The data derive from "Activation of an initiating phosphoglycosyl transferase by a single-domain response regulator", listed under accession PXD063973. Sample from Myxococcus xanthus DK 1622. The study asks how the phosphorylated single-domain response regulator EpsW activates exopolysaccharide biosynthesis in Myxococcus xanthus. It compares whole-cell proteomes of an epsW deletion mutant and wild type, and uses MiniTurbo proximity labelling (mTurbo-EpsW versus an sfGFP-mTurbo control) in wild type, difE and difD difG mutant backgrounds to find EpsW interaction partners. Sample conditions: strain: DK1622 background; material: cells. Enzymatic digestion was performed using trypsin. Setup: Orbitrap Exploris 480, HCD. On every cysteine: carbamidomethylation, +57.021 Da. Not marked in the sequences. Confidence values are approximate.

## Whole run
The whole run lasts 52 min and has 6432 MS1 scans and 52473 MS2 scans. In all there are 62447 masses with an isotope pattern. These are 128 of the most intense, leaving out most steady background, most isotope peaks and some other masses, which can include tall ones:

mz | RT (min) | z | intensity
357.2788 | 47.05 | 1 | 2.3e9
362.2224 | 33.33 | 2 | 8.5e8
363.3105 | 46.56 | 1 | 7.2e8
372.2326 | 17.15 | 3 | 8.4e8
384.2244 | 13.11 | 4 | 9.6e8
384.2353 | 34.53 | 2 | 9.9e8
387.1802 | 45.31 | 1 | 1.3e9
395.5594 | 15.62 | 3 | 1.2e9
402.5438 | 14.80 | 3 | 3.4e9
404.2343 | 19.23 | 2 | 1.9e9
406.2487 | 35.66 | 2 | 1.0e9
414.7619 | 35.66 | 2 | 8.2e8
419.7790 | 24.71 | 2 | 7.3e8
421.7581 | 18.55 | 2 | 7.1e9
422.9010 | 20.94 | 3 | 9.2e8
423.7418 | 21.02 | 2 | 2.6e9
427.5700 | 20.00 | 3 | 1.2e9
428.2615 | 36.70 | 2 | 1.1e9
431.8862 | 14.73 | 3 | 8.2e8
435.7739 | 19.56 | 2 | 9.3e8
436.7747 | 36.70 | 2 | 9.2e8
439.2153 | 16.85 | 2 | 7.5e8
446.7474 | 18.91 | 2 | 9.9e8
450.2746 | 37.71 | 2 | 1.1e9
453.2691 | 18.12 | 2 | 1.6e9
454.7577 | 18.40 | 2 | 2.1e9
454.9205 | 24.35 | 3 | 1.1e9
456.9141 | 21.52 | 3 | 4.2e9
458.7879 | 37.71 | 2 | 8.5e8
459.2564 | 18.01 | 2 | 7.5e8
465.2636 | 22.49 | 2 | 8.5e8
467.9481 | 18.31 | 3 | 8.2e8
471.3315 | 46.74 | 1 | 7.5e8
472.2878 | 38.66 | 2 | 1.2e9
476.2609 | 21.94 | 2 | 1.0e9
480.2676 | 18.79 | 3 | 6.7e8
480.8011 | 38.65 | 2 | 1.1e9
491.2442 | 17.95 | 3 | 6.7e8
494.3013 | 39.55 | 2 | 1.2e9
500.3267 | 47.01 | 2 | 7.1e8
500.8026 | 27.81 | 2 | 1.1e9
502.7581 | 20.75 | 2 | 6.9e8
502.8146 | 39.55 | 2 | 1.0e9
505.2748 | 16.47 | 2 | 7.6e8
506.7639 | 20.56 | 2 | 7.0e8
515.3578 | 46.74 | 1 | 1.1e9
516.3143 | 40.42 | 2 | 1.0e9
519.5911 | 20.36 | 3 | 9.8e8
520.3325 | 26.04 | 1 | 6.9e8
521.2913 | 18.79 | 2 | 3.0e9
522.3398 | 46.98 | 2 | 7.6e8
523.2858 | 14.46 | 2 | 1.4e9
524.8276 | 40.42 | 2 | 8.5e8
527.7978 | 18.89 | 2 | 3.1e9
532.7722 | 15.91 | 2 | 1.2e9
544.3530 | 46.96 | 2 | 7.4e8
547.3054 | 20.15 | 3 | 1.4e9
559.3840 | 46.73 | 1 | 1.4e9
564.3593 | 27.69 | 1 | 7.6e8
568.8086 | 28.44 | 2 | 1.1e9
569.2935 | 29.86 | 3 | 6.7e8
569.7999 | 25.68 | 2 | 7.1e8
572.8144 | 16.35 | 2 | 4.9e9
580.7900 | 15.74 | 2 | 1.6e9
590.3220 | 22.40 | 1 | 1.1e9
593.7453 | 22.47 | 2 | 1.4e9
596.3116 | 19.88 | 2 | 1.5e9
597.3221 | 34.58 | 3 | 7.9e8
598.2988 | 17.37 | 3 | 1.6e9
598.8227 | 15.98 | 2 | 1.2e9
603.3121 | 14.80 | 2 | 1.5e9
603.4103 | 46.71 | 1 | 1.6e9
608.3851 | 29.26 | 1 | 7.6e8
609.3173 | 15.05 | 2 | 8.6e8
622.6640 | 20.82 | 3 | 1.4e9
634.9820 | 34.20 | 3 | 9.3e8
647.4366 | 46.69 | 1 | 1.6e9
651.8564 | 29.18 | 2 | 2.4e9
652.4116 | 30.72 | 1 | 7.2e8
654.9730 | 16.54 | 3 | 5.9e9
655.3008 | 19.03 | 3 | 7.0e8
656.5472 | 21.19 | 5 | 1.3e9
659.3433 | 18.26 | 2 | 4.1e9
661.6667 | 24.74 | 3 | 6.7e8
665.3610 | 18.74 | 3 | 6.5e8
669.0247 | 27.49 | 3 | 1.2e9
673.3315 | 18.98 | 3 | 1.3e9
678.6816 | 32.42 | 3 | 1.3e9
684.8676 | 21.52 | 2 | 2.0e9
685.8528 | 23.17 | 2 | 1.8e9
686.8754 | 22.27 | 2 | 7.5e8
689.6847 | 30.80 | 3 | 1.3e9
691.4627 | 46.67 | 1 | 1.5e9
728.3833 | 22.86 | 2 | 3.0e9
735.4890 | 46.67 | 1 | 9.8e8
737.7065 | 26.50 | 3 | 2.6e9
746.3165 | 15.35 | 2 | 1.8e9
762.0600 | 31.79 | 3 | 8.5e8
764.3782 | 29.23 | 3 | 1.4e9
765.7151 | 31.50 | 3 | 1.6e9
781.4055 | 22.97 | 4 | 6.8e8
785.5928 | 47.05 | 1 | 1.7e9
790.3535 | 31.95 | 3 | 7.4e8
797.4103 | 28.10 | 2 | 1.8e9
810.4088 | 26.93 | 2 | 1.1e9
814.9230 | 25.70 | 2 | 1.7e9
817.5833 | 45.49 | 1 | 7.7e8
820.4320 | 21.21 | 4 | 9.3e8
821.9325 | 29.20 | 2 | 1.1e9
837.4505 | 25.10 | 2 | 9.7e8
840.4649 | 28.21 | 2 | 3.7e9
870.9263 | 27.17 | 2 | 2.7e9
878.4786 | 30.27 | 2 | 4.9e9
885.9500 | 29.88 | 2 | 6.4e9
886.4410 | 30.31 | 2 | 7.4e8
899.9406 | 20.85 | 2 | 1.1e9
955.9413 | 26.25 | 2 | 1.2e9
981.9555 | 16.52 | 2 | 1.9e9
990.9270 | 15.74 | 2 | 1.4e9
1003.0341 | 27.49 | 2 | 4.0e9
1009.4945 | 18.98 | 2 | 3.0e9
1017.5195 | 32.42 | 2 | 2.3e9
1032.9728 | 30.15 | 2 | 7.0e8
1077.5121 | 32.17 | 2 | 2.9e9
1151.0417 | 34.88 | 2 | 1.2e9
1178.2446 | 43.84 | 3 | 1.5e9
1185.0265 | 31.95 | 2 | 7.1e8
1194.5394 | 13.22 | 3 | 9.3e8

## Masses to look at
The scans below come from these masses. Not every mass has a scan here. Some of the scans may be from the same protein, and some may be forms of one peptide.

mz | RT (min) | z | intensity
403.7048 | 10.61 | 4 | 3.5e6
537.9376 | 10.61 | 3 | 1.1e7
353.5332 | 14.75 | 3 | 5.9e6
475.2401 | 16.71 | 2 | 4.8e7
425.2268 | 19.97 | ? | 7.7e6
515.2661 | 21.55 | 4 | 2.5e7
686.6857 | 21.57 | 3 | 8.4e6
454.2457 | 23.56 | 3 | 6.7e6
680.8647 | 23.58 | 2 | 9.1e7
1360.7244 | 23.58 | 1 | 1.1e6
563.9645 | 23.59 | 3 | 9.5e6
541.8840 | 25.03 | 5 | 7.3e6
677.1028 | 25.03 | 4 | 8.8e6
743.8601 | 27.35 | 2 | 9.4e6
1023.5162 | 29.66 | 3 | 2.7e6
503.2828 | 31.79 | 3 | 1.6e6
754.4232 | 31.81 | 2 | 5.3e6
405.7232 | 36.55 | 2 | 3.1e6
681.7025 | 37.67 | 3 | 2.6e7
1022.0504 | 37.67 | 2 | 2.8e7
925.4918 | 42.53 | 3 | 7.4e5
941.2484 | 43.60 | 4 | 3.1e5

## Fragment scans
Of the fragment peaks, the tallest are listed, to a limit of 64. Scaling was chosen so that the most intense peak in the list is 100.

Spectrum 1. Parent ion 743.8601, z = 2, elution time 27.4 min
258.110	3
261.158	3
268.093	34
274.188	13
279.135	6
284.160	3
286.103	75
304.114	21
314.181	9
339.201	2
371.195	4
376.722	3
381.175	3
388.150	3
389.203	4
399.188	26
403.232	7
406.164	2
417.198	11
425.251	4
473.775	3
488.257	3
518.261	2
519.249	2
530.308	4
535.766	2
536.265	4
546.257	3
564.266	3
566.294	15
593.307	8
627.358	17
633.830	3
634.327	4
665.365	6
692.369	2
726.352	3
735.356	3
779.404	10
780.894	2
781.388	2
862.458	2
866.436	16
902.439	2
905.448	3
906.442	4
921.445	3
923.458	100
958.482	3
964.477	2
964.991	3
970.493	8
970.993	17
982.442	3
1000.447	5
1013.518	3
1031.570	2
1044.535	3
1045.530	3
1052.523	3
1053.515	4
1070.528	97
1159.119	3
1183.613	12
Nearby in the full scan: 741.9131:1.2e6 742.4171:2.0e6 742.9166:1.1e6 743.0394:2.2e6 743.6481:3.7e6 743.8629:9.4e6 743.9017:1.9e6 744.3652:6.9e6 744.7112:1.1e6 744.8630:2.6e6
Matched peaks: 261.158 internal LF; 274.188 y2; 286.103 b3-H2O; 304.114 b3; 389.203 a4; 399.188 b4-H2O; 403.232 y3; 417.198 b4; 535.766 y9++; 546.257 b5-H2O; 564.266 b5; 566.294 y4; 633.830 y11-H2O++; 634.327 y11-H2O++ M+1; 665.365 y5; 735.356 p-NH3++; 779.404 y6; 866.436 y7; 905.448 y8-H2O; 923.458 y8; 1052.523 y9-H2O; 1070.528 y9; 1183.613 y10
Best match: DSTLFGSNVYEVR
Assignment confidence: 99%
From: Amidophosphoribosyltransferase (purF, Q1DDB0)

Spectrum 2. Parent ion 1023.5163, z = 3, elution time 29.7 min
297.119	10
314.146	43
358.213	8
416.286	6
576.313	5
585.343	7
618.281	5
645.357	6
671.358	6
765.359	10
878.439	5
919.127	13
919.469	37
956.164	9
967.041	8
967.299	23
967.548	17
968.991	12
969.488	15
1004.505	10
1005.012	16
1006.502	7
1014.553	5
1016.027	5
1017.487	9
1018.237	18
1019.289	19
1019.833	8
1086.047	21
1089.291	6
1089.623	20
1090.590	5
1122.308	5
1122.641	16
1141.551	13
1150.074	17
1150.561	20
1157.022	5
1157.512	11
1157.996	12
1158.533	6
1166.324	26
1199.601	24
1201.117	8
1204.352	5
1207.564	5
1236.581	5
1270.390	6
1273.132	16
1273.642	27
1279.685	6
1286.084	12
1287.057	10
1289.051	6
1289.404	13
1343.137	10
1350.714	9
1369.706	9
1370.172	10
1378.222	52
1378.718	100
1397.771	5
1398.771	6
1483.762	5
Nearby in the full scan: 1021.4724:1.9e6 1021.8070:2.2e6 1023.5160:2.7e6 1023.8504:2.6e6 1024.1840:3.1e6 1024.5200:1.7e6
Matched peaks: 297.119 b3-NH3; 314.146 b3; 358.213 internal PLF; 585.343 internal PLFVQ; 645.357 y6; 671.358 b6; 968.991 y19++; 969.488 y19++ M+1; 1004.505 y20++; 1005.012 y20++ M+1; 1086.047 y21++; 1141.551 y22-NH3++; 1150.074 y22++; 1199.601 y23++; 1273.132 y24++; 1273.642 y24++ M+1; 1279.685 y12; 1350.714 y13; 1369.706 y26-NH3++; 1378.222 y26++; 1378.718 y26++ M+1
Best match: NAQPLFVQYAGGQCAIAHNGNLVNAAELK
Assignment confidence: 90%
From: Amidophosphoribosyltransferase (purF, Q1DDB0)

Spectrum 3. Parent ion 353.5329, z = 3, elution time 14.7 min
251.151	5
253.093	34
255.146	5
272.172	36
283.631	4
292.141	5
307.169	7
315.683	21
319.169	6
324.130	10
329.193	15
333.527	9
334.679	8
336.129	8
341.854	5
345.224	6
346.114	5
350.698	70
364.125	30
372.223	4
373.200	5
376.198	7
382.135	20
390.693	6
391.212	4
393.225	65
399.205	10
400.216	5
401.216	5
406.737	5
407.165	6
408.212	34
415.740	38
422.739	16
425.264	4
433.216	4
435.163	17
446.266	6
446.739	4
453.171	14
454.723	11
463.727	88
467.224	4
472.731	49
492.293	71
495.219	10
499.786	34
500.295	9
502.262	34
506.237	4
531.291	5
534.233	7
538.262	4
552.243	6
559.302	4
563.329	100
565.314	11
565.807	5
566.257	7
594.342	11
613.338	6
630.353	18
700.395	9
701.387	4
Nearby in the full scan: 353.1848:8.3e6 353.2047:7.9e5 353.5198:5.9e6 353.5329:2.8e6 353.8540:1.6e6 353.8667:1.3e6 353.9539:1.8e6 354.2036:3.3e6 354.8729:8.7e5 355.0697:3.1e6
Matched peaks: 255.146 y2-NH3; 272.172 y2; 307.169 y5-NH3++; 315.683 y5++; 372.223 y6++; 401.216 y3; 406.737 y7-H2O++; 415.740 y7++; 502.262 y4; 613.338 y5-NH3; 630.353 y5
Best match: DLSLKTEPR
Assignment confidence: 99%
From: Methylenetetrahydrofolate--tRNA-(uracil-5-)-methyltransferase TrmFO (trmFO, Q9S449)
Probably mixed in: LEDHAVFAR (3+, m/z 353.18): 393.225 y3; 492.293 y4; 495.219 b4; 563.329 y5; 566.257 b5

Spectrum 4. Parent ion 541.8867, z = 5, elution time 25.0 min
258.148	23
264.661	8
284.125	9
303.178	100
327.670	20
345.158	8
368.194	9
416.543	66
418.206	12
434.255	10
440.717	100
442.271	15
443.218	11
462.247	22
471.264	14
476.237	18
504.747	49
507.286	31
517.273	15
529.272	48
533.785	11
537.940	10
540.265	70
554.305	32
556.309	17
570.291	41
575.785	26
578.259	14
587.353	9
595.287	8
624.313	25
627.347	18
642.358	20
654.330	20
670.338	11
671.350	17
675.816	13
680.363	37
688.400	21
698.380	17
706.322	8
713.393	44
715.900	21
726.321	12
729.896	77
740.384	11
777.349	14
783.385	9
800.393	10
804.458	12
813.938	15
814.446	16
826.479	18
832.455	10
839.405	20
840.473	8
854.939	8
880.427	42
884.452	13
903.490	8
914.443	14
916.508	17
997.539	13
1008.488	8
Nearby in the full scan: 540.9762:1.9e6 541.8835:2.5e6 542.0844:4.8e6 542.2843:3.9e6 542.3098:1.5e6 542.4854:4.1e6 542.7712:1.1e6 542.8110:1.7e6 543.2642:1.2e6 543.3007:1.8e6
Matched peaks: 303.178 y2; 327.670 y5++; 368.194 internal PAAGA; 416.543 y12+++; 418.206 y3; 440.717 y7++; 462.247 internal PHAGV; 476.237 y8++; 504.747 y9++; 517.273 y4; 537.940 y16+++; 540.265 y10++; 556.309 b5; 570.291 y17+++; 575.785 y11++; 578.259 internal PEHVD; 624.313 y12++; 627.347 b6; 654.330 y5; 671.350 b13-H2O++; 680.363 b13++; 698.380 b7; 729.896 b14++; 813.938 b16++; 814.446 b16++ M+1; 854.939 y17++; 880.427 y7; 997.539 b9; 1008.488 y9
Best match: AKQDLAAWLPHAGVPAAGAPEHVDQR
Assignment confidence: 90%
From: Methylenetetrahydrofolate--tRNA-(uracil-5-)-methyltransferase TrmFO (trmFO, Q9S449)

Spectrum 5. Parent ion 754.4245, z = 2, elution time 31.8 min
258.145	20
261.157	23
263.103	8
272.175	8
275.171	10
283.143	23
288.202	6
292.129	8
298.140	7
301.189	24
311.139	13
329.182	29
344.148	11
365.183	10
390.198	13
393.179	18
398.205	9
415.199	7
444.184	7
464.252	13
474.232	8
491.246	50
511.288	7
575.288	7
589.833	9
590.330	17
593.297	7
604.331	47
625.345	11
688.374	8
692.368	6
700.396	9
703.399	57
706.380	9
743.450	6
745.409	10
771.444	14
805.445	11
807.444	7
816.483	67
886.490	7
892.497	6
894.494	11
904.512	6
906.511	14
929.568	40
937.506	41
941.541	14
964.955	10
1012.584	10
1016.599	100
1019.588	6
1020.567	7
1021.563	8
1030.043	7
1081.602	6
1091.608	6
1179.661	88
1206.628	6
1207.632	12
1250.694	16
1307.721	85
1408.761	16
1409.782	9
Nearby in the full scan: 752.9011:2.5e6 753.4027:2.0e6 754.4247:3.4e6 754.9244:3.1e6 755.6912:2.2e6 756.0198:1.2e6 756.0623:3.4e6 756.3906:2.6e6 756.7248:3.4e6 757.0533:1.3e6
Matched peaks: 258.145 b3; 261.157 y2; 292.129 internal GAY; 301.189 a4; 329.182 b4; 390.198 y3; 393.179 internal TGAY; 474.232 b5-H2O; 491.246 y4; 590.330 y10++; 604.331 y5; 692.368 b7; 703.399 y6; 805.445 b8; 816.483 y7; 904.512 b9; 929.568 y8; 1016.599 y9; 1179.661 y10; 1250.694 y11; 1307.721 y12; 1408.761 y13
Best match: VTGAYSLLVLTENK
Assignment confidence: 99%
From: Amidophosphoribosyltransferase (purF, Q1DDB0)

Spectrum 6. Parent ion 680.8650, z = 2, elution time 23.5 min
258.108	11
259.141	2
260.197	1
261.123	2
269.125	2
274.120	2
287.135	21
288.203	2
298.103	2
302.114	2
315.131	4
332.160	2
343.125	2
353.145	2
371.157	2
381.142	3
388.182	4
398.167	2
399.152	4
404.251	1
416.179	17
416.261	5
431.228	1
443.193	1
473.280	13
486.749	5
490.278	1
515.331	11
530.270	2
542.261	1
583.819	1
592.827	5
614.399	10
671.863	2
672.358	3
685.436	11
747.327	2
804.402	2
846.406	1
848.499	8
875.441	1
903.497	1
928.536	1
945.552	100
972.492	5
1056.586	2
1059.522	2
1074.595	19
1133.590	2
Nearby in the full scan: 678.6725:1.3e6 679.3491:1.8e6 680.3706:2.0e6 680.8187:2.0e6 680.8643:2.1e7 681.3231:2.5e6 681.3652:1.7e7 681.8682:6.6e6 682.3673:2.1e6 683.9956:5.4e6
Matched peaks: 258.108 internal QE; 259.141 a3; 261.123 internal PY; 269.125 b3-H2O; 287.135 b3; 288.203 y2; 315.131 internal GQE; 332.160 internal PYA; 388.182 a4; 398.167 b4-H2O; 399.152 b4-NH3; 416.179 b4; 416.261 y3; 431.228 internal PYAV; 473.280 y8++; 515.331 y4; 592.827 y10-H2O++; 614.399 y5; 671.863 p-H2O++; 672.358 p-NH3++; 685.436 y6; 747.327 b7; 846.406 b8; 848.499 y7; 945.552 y8; 1056.586 y9-H2O; 1074.595 y9
Best match: TGQEPYAVVQLR
Assignment confidence: 99%
From: Methylenetetrahydrofolate--tRNA-(uracil-5-)-methyltransferase TrmFO (trmFO, Q9S449)

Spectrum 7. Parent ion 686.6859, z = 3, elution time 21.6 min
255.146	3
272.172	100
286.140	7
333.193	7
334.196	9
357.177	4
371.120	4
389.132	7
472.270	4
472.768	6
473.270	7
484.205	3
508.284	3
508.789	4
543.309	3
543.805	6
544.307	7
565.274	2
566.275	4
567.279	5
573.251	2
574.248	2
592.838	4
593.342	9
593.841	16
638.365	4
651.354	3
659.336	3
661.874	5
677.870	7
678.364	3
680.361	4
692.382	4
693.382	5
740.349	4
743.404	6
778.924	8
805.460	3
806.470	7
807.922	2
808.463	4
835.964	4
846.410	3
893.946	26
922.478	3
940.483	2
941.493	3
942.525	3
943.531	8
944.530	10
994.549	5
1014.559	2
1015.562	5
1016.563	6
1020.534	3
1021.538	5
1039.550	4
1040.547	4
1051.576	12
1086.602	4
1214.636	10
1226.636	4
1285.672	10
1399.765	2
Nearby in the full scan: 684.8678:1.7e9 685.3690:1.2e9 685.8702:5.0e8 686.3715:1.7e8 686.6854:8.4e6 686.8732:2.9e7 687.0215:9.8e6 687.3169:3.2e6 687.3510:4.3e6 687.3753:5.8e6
Matched peaks: 255.146 y2-NH3; 272.172 y2; 371.120 b4-H2O; 389.132 b4; 484.205 b5-H2O; 573.251 b6; 638.365 internal PVGLRD; 661.874 y12++; 743.404 y13++; 778.924 y14++; 893.946 b17++
Best match: GDDTLAYGPMKPVGLRDPR
Assignment confidence: 90%
From: Methylenetetrahydrofolate--tRNA-(uracil-5-)-methyltransferase TrmFO (trmFO, Q9S449)

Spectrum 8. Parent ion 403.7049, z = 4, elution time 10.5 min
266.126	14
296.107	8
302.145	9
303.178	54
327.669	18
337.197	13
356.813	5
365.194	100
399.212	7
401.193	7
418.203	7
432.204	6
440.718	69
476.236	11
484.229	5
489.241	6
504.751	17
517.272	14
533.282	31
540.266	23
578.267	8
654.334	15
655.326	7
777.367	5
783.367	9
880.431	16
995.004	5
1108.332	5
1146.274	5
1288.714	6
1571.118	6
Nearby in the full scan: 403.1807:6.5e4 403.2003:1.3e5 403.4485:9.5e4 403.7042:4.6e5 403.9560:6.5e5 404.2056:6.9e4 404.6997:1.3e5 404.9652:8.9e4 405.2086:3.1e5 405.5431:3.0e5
Relative to scan 4, this peptide measures about 1093.61 Da lighter. The peaks in common include scan 4's y4, y5, y5++, y7, y7++, y8++, y9++ and y10++.
Matched peaks: 266.126 b3; 303.178 y2; 327.669 y5++; 337.197 a4; 365.194 b4; 418.203 y3; 432.204 y7-NH3++; 440.718 y7++; 476.236 y8++; 504.751 y9++; 517.272 y4; 533.282 b6; 540.266 y10++; 654.334 y5; 655.326 b14++; 783.367 y6; 880.431 y7
Best match: HAGVPAAGAPEHVDQR
Assignment confidence: 99%
From: Methylenetetrahydrofolate--tRNA-(uracil-5-)-methyltransferase TrmFO (trmFO, Q9S449)

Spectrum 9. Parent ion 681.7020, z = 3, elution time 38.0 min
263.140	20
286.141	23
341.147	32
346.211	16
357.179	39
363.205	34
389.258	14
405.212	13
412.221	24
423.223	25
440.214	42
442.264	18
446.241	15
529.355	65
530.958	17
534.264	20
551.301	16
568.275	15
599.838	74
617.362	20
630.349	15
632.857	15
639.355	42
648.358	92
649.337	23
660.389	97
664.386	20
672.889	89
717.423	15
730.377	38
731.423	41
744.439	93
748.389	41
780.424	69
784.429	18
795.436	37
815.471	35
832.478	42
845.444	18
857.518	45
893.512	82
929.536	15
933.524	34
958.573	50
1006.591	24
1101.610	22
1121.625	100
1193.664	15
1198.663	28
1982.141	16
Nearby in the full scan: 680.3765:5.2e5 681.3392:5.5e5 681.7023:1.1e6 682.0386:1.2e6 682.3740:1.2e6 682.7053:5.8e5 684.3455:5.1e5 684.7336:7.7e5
Matched peaks: 363.205 internal PPPA; 529.355 y5; 551.301 y11++; 599.838 y12++; 639.355 y13-H2O++; 648.358 y13++; 660.389 y6; 730.377 b7-H2O; 731.423 y7; 748.389 b7; 832.478 y8; 845.444 b8; 933.524 y9; 1101.610 y11; 1198.663 y12
Best match: LTGTEFVPPPATTAMGALLR
Assignment confidence: 90%
From: Methylenetetrahydrofolate--tRNA-(uracil-5-)-methyltransferase TrmFO (trmFO, Q9S449)
Probably mixed in: GLDAILYLDTLR (2+, m/z 681.89): 286.141 b3; 357.179 b4; 617.362 y5; 780.424 y6; 893.512 y7; 1006.591 y8

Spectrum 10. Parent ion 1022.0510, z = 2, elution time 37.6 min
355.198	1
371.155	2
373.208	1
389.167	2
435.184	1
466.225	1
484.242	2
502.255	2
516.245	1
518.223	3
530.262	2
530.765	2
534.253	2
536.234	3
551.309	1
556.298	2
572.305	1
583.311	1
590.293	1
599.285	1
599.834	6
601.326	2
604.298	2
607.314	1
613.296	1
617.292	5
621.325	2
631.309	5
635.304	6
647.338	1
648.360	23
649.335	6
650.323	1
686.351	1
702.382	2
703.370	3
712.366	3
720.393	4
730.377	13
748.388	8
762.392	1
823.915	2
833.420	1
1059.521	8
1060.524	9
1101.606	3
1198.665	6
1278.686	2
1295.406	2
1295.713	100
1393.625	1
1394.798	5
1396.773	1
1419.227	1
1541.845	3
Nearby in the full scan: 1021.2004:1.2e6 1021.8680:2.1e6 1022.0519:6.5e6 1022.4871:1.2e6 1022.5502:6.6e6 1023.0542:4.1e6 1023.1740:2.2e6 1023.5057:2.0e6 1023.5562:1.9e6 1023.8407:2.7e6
Same neutral mass as scan 9, in a different charge state and at about the same time. The peaks in common include scan 9's b7, y11, y11++, y12, y12++ and y13++.
Matched peaks: 355.198 b4-H2O; 373.208 b4; 389.167 internal TGTE; 484.242 b5-H2O; 502.255 b5; 551.309 y11++; 599.834 y12++; 631.309 b6-H2O; 648.360 y13++; 720.393 a7; 730.377 b7-H2O; 748.388 b7; 1101.606 y11; 1198.665 y12; 1278.686 y13-NH3; 1295.713 y13; 1394.798 y14; 1541.845 y15
Best match: LTGTEFVPPPATTAMGALLR
Assignment confidence: 90%
From: Methylenetetrahydrofolate--tRNA-(uracil-5-)-methyltransferase TrmFO (trmFO, Q9S449)

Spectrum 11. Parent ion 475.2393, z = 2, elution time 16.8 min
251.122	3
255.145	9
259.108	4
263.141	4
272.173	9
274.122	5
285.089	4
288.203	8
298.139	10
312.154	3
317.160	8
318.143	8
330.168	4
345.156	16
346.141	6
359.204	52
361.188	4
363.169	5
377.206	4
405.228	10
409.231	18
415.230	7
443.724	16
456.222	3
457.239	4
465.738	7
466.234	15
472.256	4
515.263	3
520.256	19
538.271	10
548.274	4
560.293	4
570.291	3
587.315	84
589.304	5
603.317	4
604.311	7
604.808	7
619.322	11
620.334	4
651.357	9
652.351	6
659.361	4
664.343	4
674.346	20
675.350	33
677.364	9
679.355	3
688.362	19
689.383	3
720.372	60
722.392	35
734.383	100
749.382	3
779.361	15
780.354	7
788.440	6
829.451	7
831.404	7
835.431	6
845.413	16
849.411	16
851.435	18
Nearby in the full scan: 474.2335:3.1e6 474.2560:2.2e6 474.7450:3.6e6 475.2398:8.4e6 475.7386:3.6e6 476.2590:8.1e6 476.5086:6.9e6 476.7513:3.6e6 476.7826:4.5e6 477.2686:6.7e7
Matched peaks: 255.145 y2-NH3; 272.173 y2; 345.156 b3-H2O; 346.141 b3-NH3; 359.204 y3; 363.169 b3; 456.222 y4-H2O; 466.234 p-H2O++; 570.291 y5-NH3; 587.315 y5; 734.383 y6; 835.431 y7
Best match: NTFIDSPR
Assignment confidence: 98%
From: Methylenetetrahydrofolate--tRNA-(uracil-5-)-methyltransferase TrmFO (trmFO, Q9S449)

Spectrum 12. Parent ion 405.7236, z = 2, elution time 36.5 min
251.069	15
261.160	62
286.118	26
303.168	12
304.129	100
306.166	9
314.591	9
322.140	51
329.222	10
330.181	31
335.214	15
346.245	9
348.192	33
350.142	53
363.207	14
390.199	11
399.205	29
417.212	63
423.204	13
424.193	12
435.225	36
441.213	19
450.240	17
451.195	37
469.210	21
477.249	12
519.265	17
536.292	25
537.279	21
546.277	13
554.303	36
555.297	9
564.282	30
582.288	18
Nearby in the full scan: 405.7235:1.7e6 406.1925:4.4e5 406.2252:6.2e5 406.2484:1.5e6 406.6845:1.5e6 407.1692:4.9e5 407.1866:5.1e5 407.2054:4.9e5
Matched peaks: 261.160 b2; 304.129 internal FSS-H2O; 322.140 internal FSS; 330.181 b3-H2O; 348.192 b3; 417.212 b4-H2O; 435.225 b4; 469.210 internal FSSF; 564.282 b5-H2O; 582.288 b5
Best match: IFSSFIP
Assignment confidence: 85%
Competing matches: something unlisted (prob. 15%)
From: Methylenetetrahydrofolate--tRNA-(uracil-5-)-methyltransferase TrmFO (trmFO, Q9S449)

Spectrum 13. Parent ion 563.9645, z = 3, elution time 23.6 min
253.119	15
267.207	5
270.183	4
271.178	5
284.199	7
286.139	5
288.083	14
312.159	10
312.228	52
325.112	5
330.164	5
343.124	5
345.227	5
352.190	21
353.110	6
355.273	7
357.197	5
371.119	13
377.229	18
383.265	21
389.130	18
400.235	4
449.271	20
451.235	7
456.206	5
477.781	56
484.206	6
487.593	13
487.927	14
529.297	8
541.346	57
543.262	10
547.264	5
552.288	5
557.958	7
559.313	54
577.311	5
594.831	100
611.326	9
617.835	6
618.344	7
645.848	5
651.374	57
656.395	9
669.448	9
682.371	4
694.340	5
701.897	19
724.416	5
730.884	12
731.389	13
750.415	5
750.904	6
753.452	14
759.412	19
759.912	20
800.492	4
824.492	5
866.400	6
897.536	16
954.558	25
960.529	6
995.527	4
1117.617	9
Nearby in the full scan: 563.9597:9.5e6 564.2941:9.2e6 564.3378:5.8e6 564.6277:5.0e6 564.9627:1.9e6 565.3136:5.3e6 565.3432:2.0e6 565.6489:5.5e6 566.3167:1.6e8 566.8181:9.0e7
Against scan 7, this peptide measures about 368.16 Da lighter. Recurring here: scan 7's b4. Shifted by that mass, divided by the ion's charge: scan 7's y12++ to 477.781 (y9++ here), y13++ to 559.313 (y10++ here), y14++ to 594.831 (y11++ here).
Matched peaks: 270.183 internal VGL; 271.178 y5++; 288.083 b3; 330.164 internal DTL; 345.227 y3; 357.197 internal PMK; 371.119 b4-H2O; 389.130 b4; 449.271 y8++; 477.781 y9++; 484.206 b5-H2O; 541.346 y5; 557.958 p-H2O+++; 559.313 y10++; 594.831 y11++; 651.374 y12++; 669.448 y6; 701.897 y13++; 750.904 y14-NH3++; 759.412 y14++; 759.912 y14++ M+1; 897.536 y8; 954.558 y9; 1117.617 y10
Best match: GDDTLAYGPMKPVGLR
Assignment confidence: 90%
From: Methylenetetrahydrofolate--tRNA-(uracil-5-)-methyltransferase TrmFO (trmFO, Q9S449)

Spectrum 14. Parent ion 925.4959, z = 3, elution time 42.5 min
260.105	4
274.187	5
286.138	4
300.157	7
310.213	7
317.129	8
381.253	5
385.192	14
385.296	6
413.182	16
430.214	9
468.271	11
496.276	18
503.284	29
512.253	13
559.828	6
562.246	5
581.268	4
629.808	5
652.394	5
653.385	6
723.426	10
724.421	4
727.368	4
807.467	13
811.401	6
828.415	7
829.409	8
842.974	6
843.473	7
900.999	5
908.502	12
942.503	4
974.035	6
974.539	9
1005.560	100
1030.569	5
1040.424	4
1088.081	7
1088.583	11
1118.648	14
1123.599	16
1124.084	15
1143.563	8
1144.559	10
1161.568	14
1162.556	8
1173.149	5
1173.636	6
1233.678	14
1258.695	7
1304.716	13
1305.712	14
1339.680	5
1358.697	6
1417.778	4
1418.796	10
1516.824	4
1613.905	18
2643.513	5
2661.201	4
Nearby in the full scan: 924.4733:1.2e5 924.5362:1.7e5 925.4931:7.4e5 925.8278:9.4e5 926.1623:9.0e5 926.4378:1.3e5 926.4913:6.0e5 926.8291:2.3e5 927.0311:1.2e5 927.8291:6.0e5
Matched peaks: 260.105 b2; 274.187 y2; 286.138 internal VAD; 300.157 internal ADI; 310.213 internal PVL; 317.129 b3; 381.253 internal APVL; 413.182 b4-NH3; 430.214 b4; 468.271 y4; 496.276 internal PVLAD; 503.284 y10++; 512.253 b5-NH3; 559.828 y11++; 652.394 y6; 723.426 y7; 807.467 y16++; 811.401 b8-NH3; 828.415 b8; 842.974 y17++; 843.473 y17++ M+1; 908.502 y9; 974.035 y19++; 974.539 y19++ M+1; 1005.560 y10; 1030.569 y20++; 1088.081 y21++; 1088.583 y21++ M+1; 1118.648 y11; 1123.599 y22++; 1143.563 b11-H2O; 1144.559 b11-H2O M+1; 1161.568 b11; 1173.149 y23++; 1233.678 y12; 1304.716 y13; 1305.712 y13 M+1; 1339.680 b13-H2O; 1417.778 y14; 1613.905 y16
Best match: QMGLVADIFDAPVLADLPGQAAIGHVR
Assignment confidence: 99%
From: Amidophosphoribosyltransferase (purF, Q1DDB0)

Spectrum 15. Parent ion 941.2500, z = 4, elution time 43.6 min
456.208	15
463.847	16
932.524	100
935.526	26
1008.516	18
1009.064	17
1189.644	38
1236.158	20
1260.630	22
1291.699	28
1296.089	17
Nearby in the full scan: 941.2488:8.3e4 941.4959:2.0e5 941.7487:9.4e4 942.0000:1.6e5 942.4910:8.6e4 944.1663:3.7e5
Matched peaks: 456.208 internal PDSGV; 932.524 y8; 1008.516 b10; 1236.158 y25++; 1291.699 b13
Best match: EQPAPSADLVIAVPDSGVPAAIGFAQASGIPYDVGLIR
Assignment confidence: 60%
Competing matches: something unlisted (prob. 40%)
From: Amidophosphoribosyltransferase (purF, Q1DDB0), if the peptide is right

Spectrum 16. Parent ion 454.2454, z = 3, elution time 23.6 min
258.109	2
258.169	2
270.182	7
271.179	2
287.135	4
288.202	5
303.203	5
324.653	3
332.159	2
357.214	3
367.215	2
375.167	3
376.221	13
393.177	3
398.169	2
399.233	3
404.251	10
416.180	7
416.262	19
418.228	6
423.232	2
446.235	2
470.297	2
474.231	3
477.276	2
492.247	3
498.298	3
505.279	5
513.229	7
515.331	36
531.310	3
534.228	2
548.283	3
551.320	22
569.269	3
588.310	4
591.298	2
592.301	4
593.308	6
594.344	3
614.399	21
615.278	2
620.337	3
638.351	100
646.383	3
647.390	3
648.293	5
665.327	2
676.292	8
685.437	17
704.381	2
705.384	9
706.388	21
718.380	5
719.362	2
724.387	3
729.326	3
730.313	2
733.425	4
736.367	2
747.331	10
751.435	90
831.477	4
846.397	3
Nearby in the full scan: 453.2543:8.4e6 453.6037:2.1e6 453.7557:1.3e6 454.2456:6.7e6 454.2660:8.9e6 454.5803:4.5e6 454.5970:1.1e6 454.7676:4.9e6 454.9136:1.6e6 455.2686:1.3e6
The same neutral mass as scan 6, in a different charge state and at about the same time. The peaks in common include that scan's b4, b7, b8, y2, y3, y4, y5 and y6.
Matched peaks: 258.169 y4++; 271.179 y2-NH3; 287.135 b3; 288.202 y2; 332.159 internal PYA; 398.169 b4-H2O; 399.233 y3-NH3; 416.180 b4; 416.262 y3; 498.298 y4-NH3; 513.229 b5; 515.331 y4; 614.399 y5; 676.292 b6; 685.437 y6; 729.326 b7-H2O; 730.313 b7-NH3; 747.331 b7; 831.477 y7-NH3; 846.397 b8
Best match: TGQEPYAVVQLR
Assignment confidence: 99%
From: Methylenetetrahydrofolate--tRNA-(uracil-5-)-methyltransferase TrmFO (trmFO, Q9S449)
Probably mixed in: GVISFTGVK (2+, m/z 454.27): 270.182 b3; 303.203 y3; 357.214 b4; 404.251 y4; 551.320 y5; 638.351 y6; 751.435 y7

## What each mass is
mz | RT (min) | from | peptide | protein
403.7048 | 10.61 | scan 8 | HAGVPAAGAPEHVDQR | trmFO
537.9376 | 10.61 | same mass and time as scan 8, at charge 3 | HAGVPAAGAPEHVDQR | trmFO
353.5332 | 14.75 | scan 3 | DLSLKTEPR | trmFO
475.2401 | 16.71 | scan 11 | NTFIDSPR | trmFO
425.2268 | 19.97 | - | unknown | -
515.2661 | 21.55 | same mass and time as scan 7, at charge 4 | GDDTLAYGPMKPVGLRDPR | trmFO
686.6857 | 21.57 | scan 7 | GDDTLAYGPMKPVGLRDPR | trmFO
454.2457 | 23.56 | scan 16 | TGQEPYAVVQLR | trmFO
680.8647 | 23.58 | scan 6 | TGQEPYAVVQLR | trmFO
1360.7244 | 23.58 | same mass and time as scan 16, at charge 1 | TGQEPYAVVQLR | trmFO
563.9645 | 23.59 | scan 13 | GDDTLAYGPMKPVGLR | trmFO
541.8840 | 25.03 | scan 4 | AKQDLAAWLPHAGVPAAGAPEHVDQR | trmFO
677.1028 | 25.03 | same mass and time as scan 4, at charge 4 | AKQDLAAWLPHAGVPAAGAPEHVDQR | trmFO
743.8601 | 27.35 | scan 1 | DSTLFGSNVYEVR | purF
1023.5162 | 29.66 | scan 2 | NAQPLFVQYAGGQCAIAHNGNLVNAAELK | purF
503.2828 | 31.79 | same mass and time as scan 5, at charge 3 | VTGAYSLLVLTENK | purF
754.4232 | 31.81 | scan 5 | VTGAYSLLVLTENK | purF
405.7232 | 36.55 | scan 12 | IFSSFIP | trmFO
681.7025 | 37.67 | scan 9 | LTGTEFVPPPATTAMGALLR | trmFO
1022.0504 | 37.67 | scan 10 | LTGTEFVPPPATTAMGALLR | trmFO
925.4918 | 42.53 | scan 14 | QMGLVADIFDAPVLADLPGQAAIGHVR | purF
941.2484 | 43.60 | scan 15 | EQPAPSADLVIAVPDSGVPAAIGFAQASGIPYDVGLIR (uncertain) | purF, if the peptide is right

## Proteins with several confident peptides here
- Scans 1, 2, 5 and 14: 4 peptides of Amidophosphoribosyltransferase (purF, Q1DDB0). These scans cover residues 63-89, 100-128, 170-183 and 265-277 of its 478 residues. Scan 15 may belong here too.
- Scans 3, 4, 6, 7, 8, 9, 10, 11, 12, 13 and 16: 9 peptides of Methylenetetrahydrofolate--tRNA-(uracil-5-)-methyltransferase TrmFO (trmFO, Q9S449). These scans cover residues 239-269, 295-301, 317-324, 329-337, 368-387 and 430-455 of its 457 residues.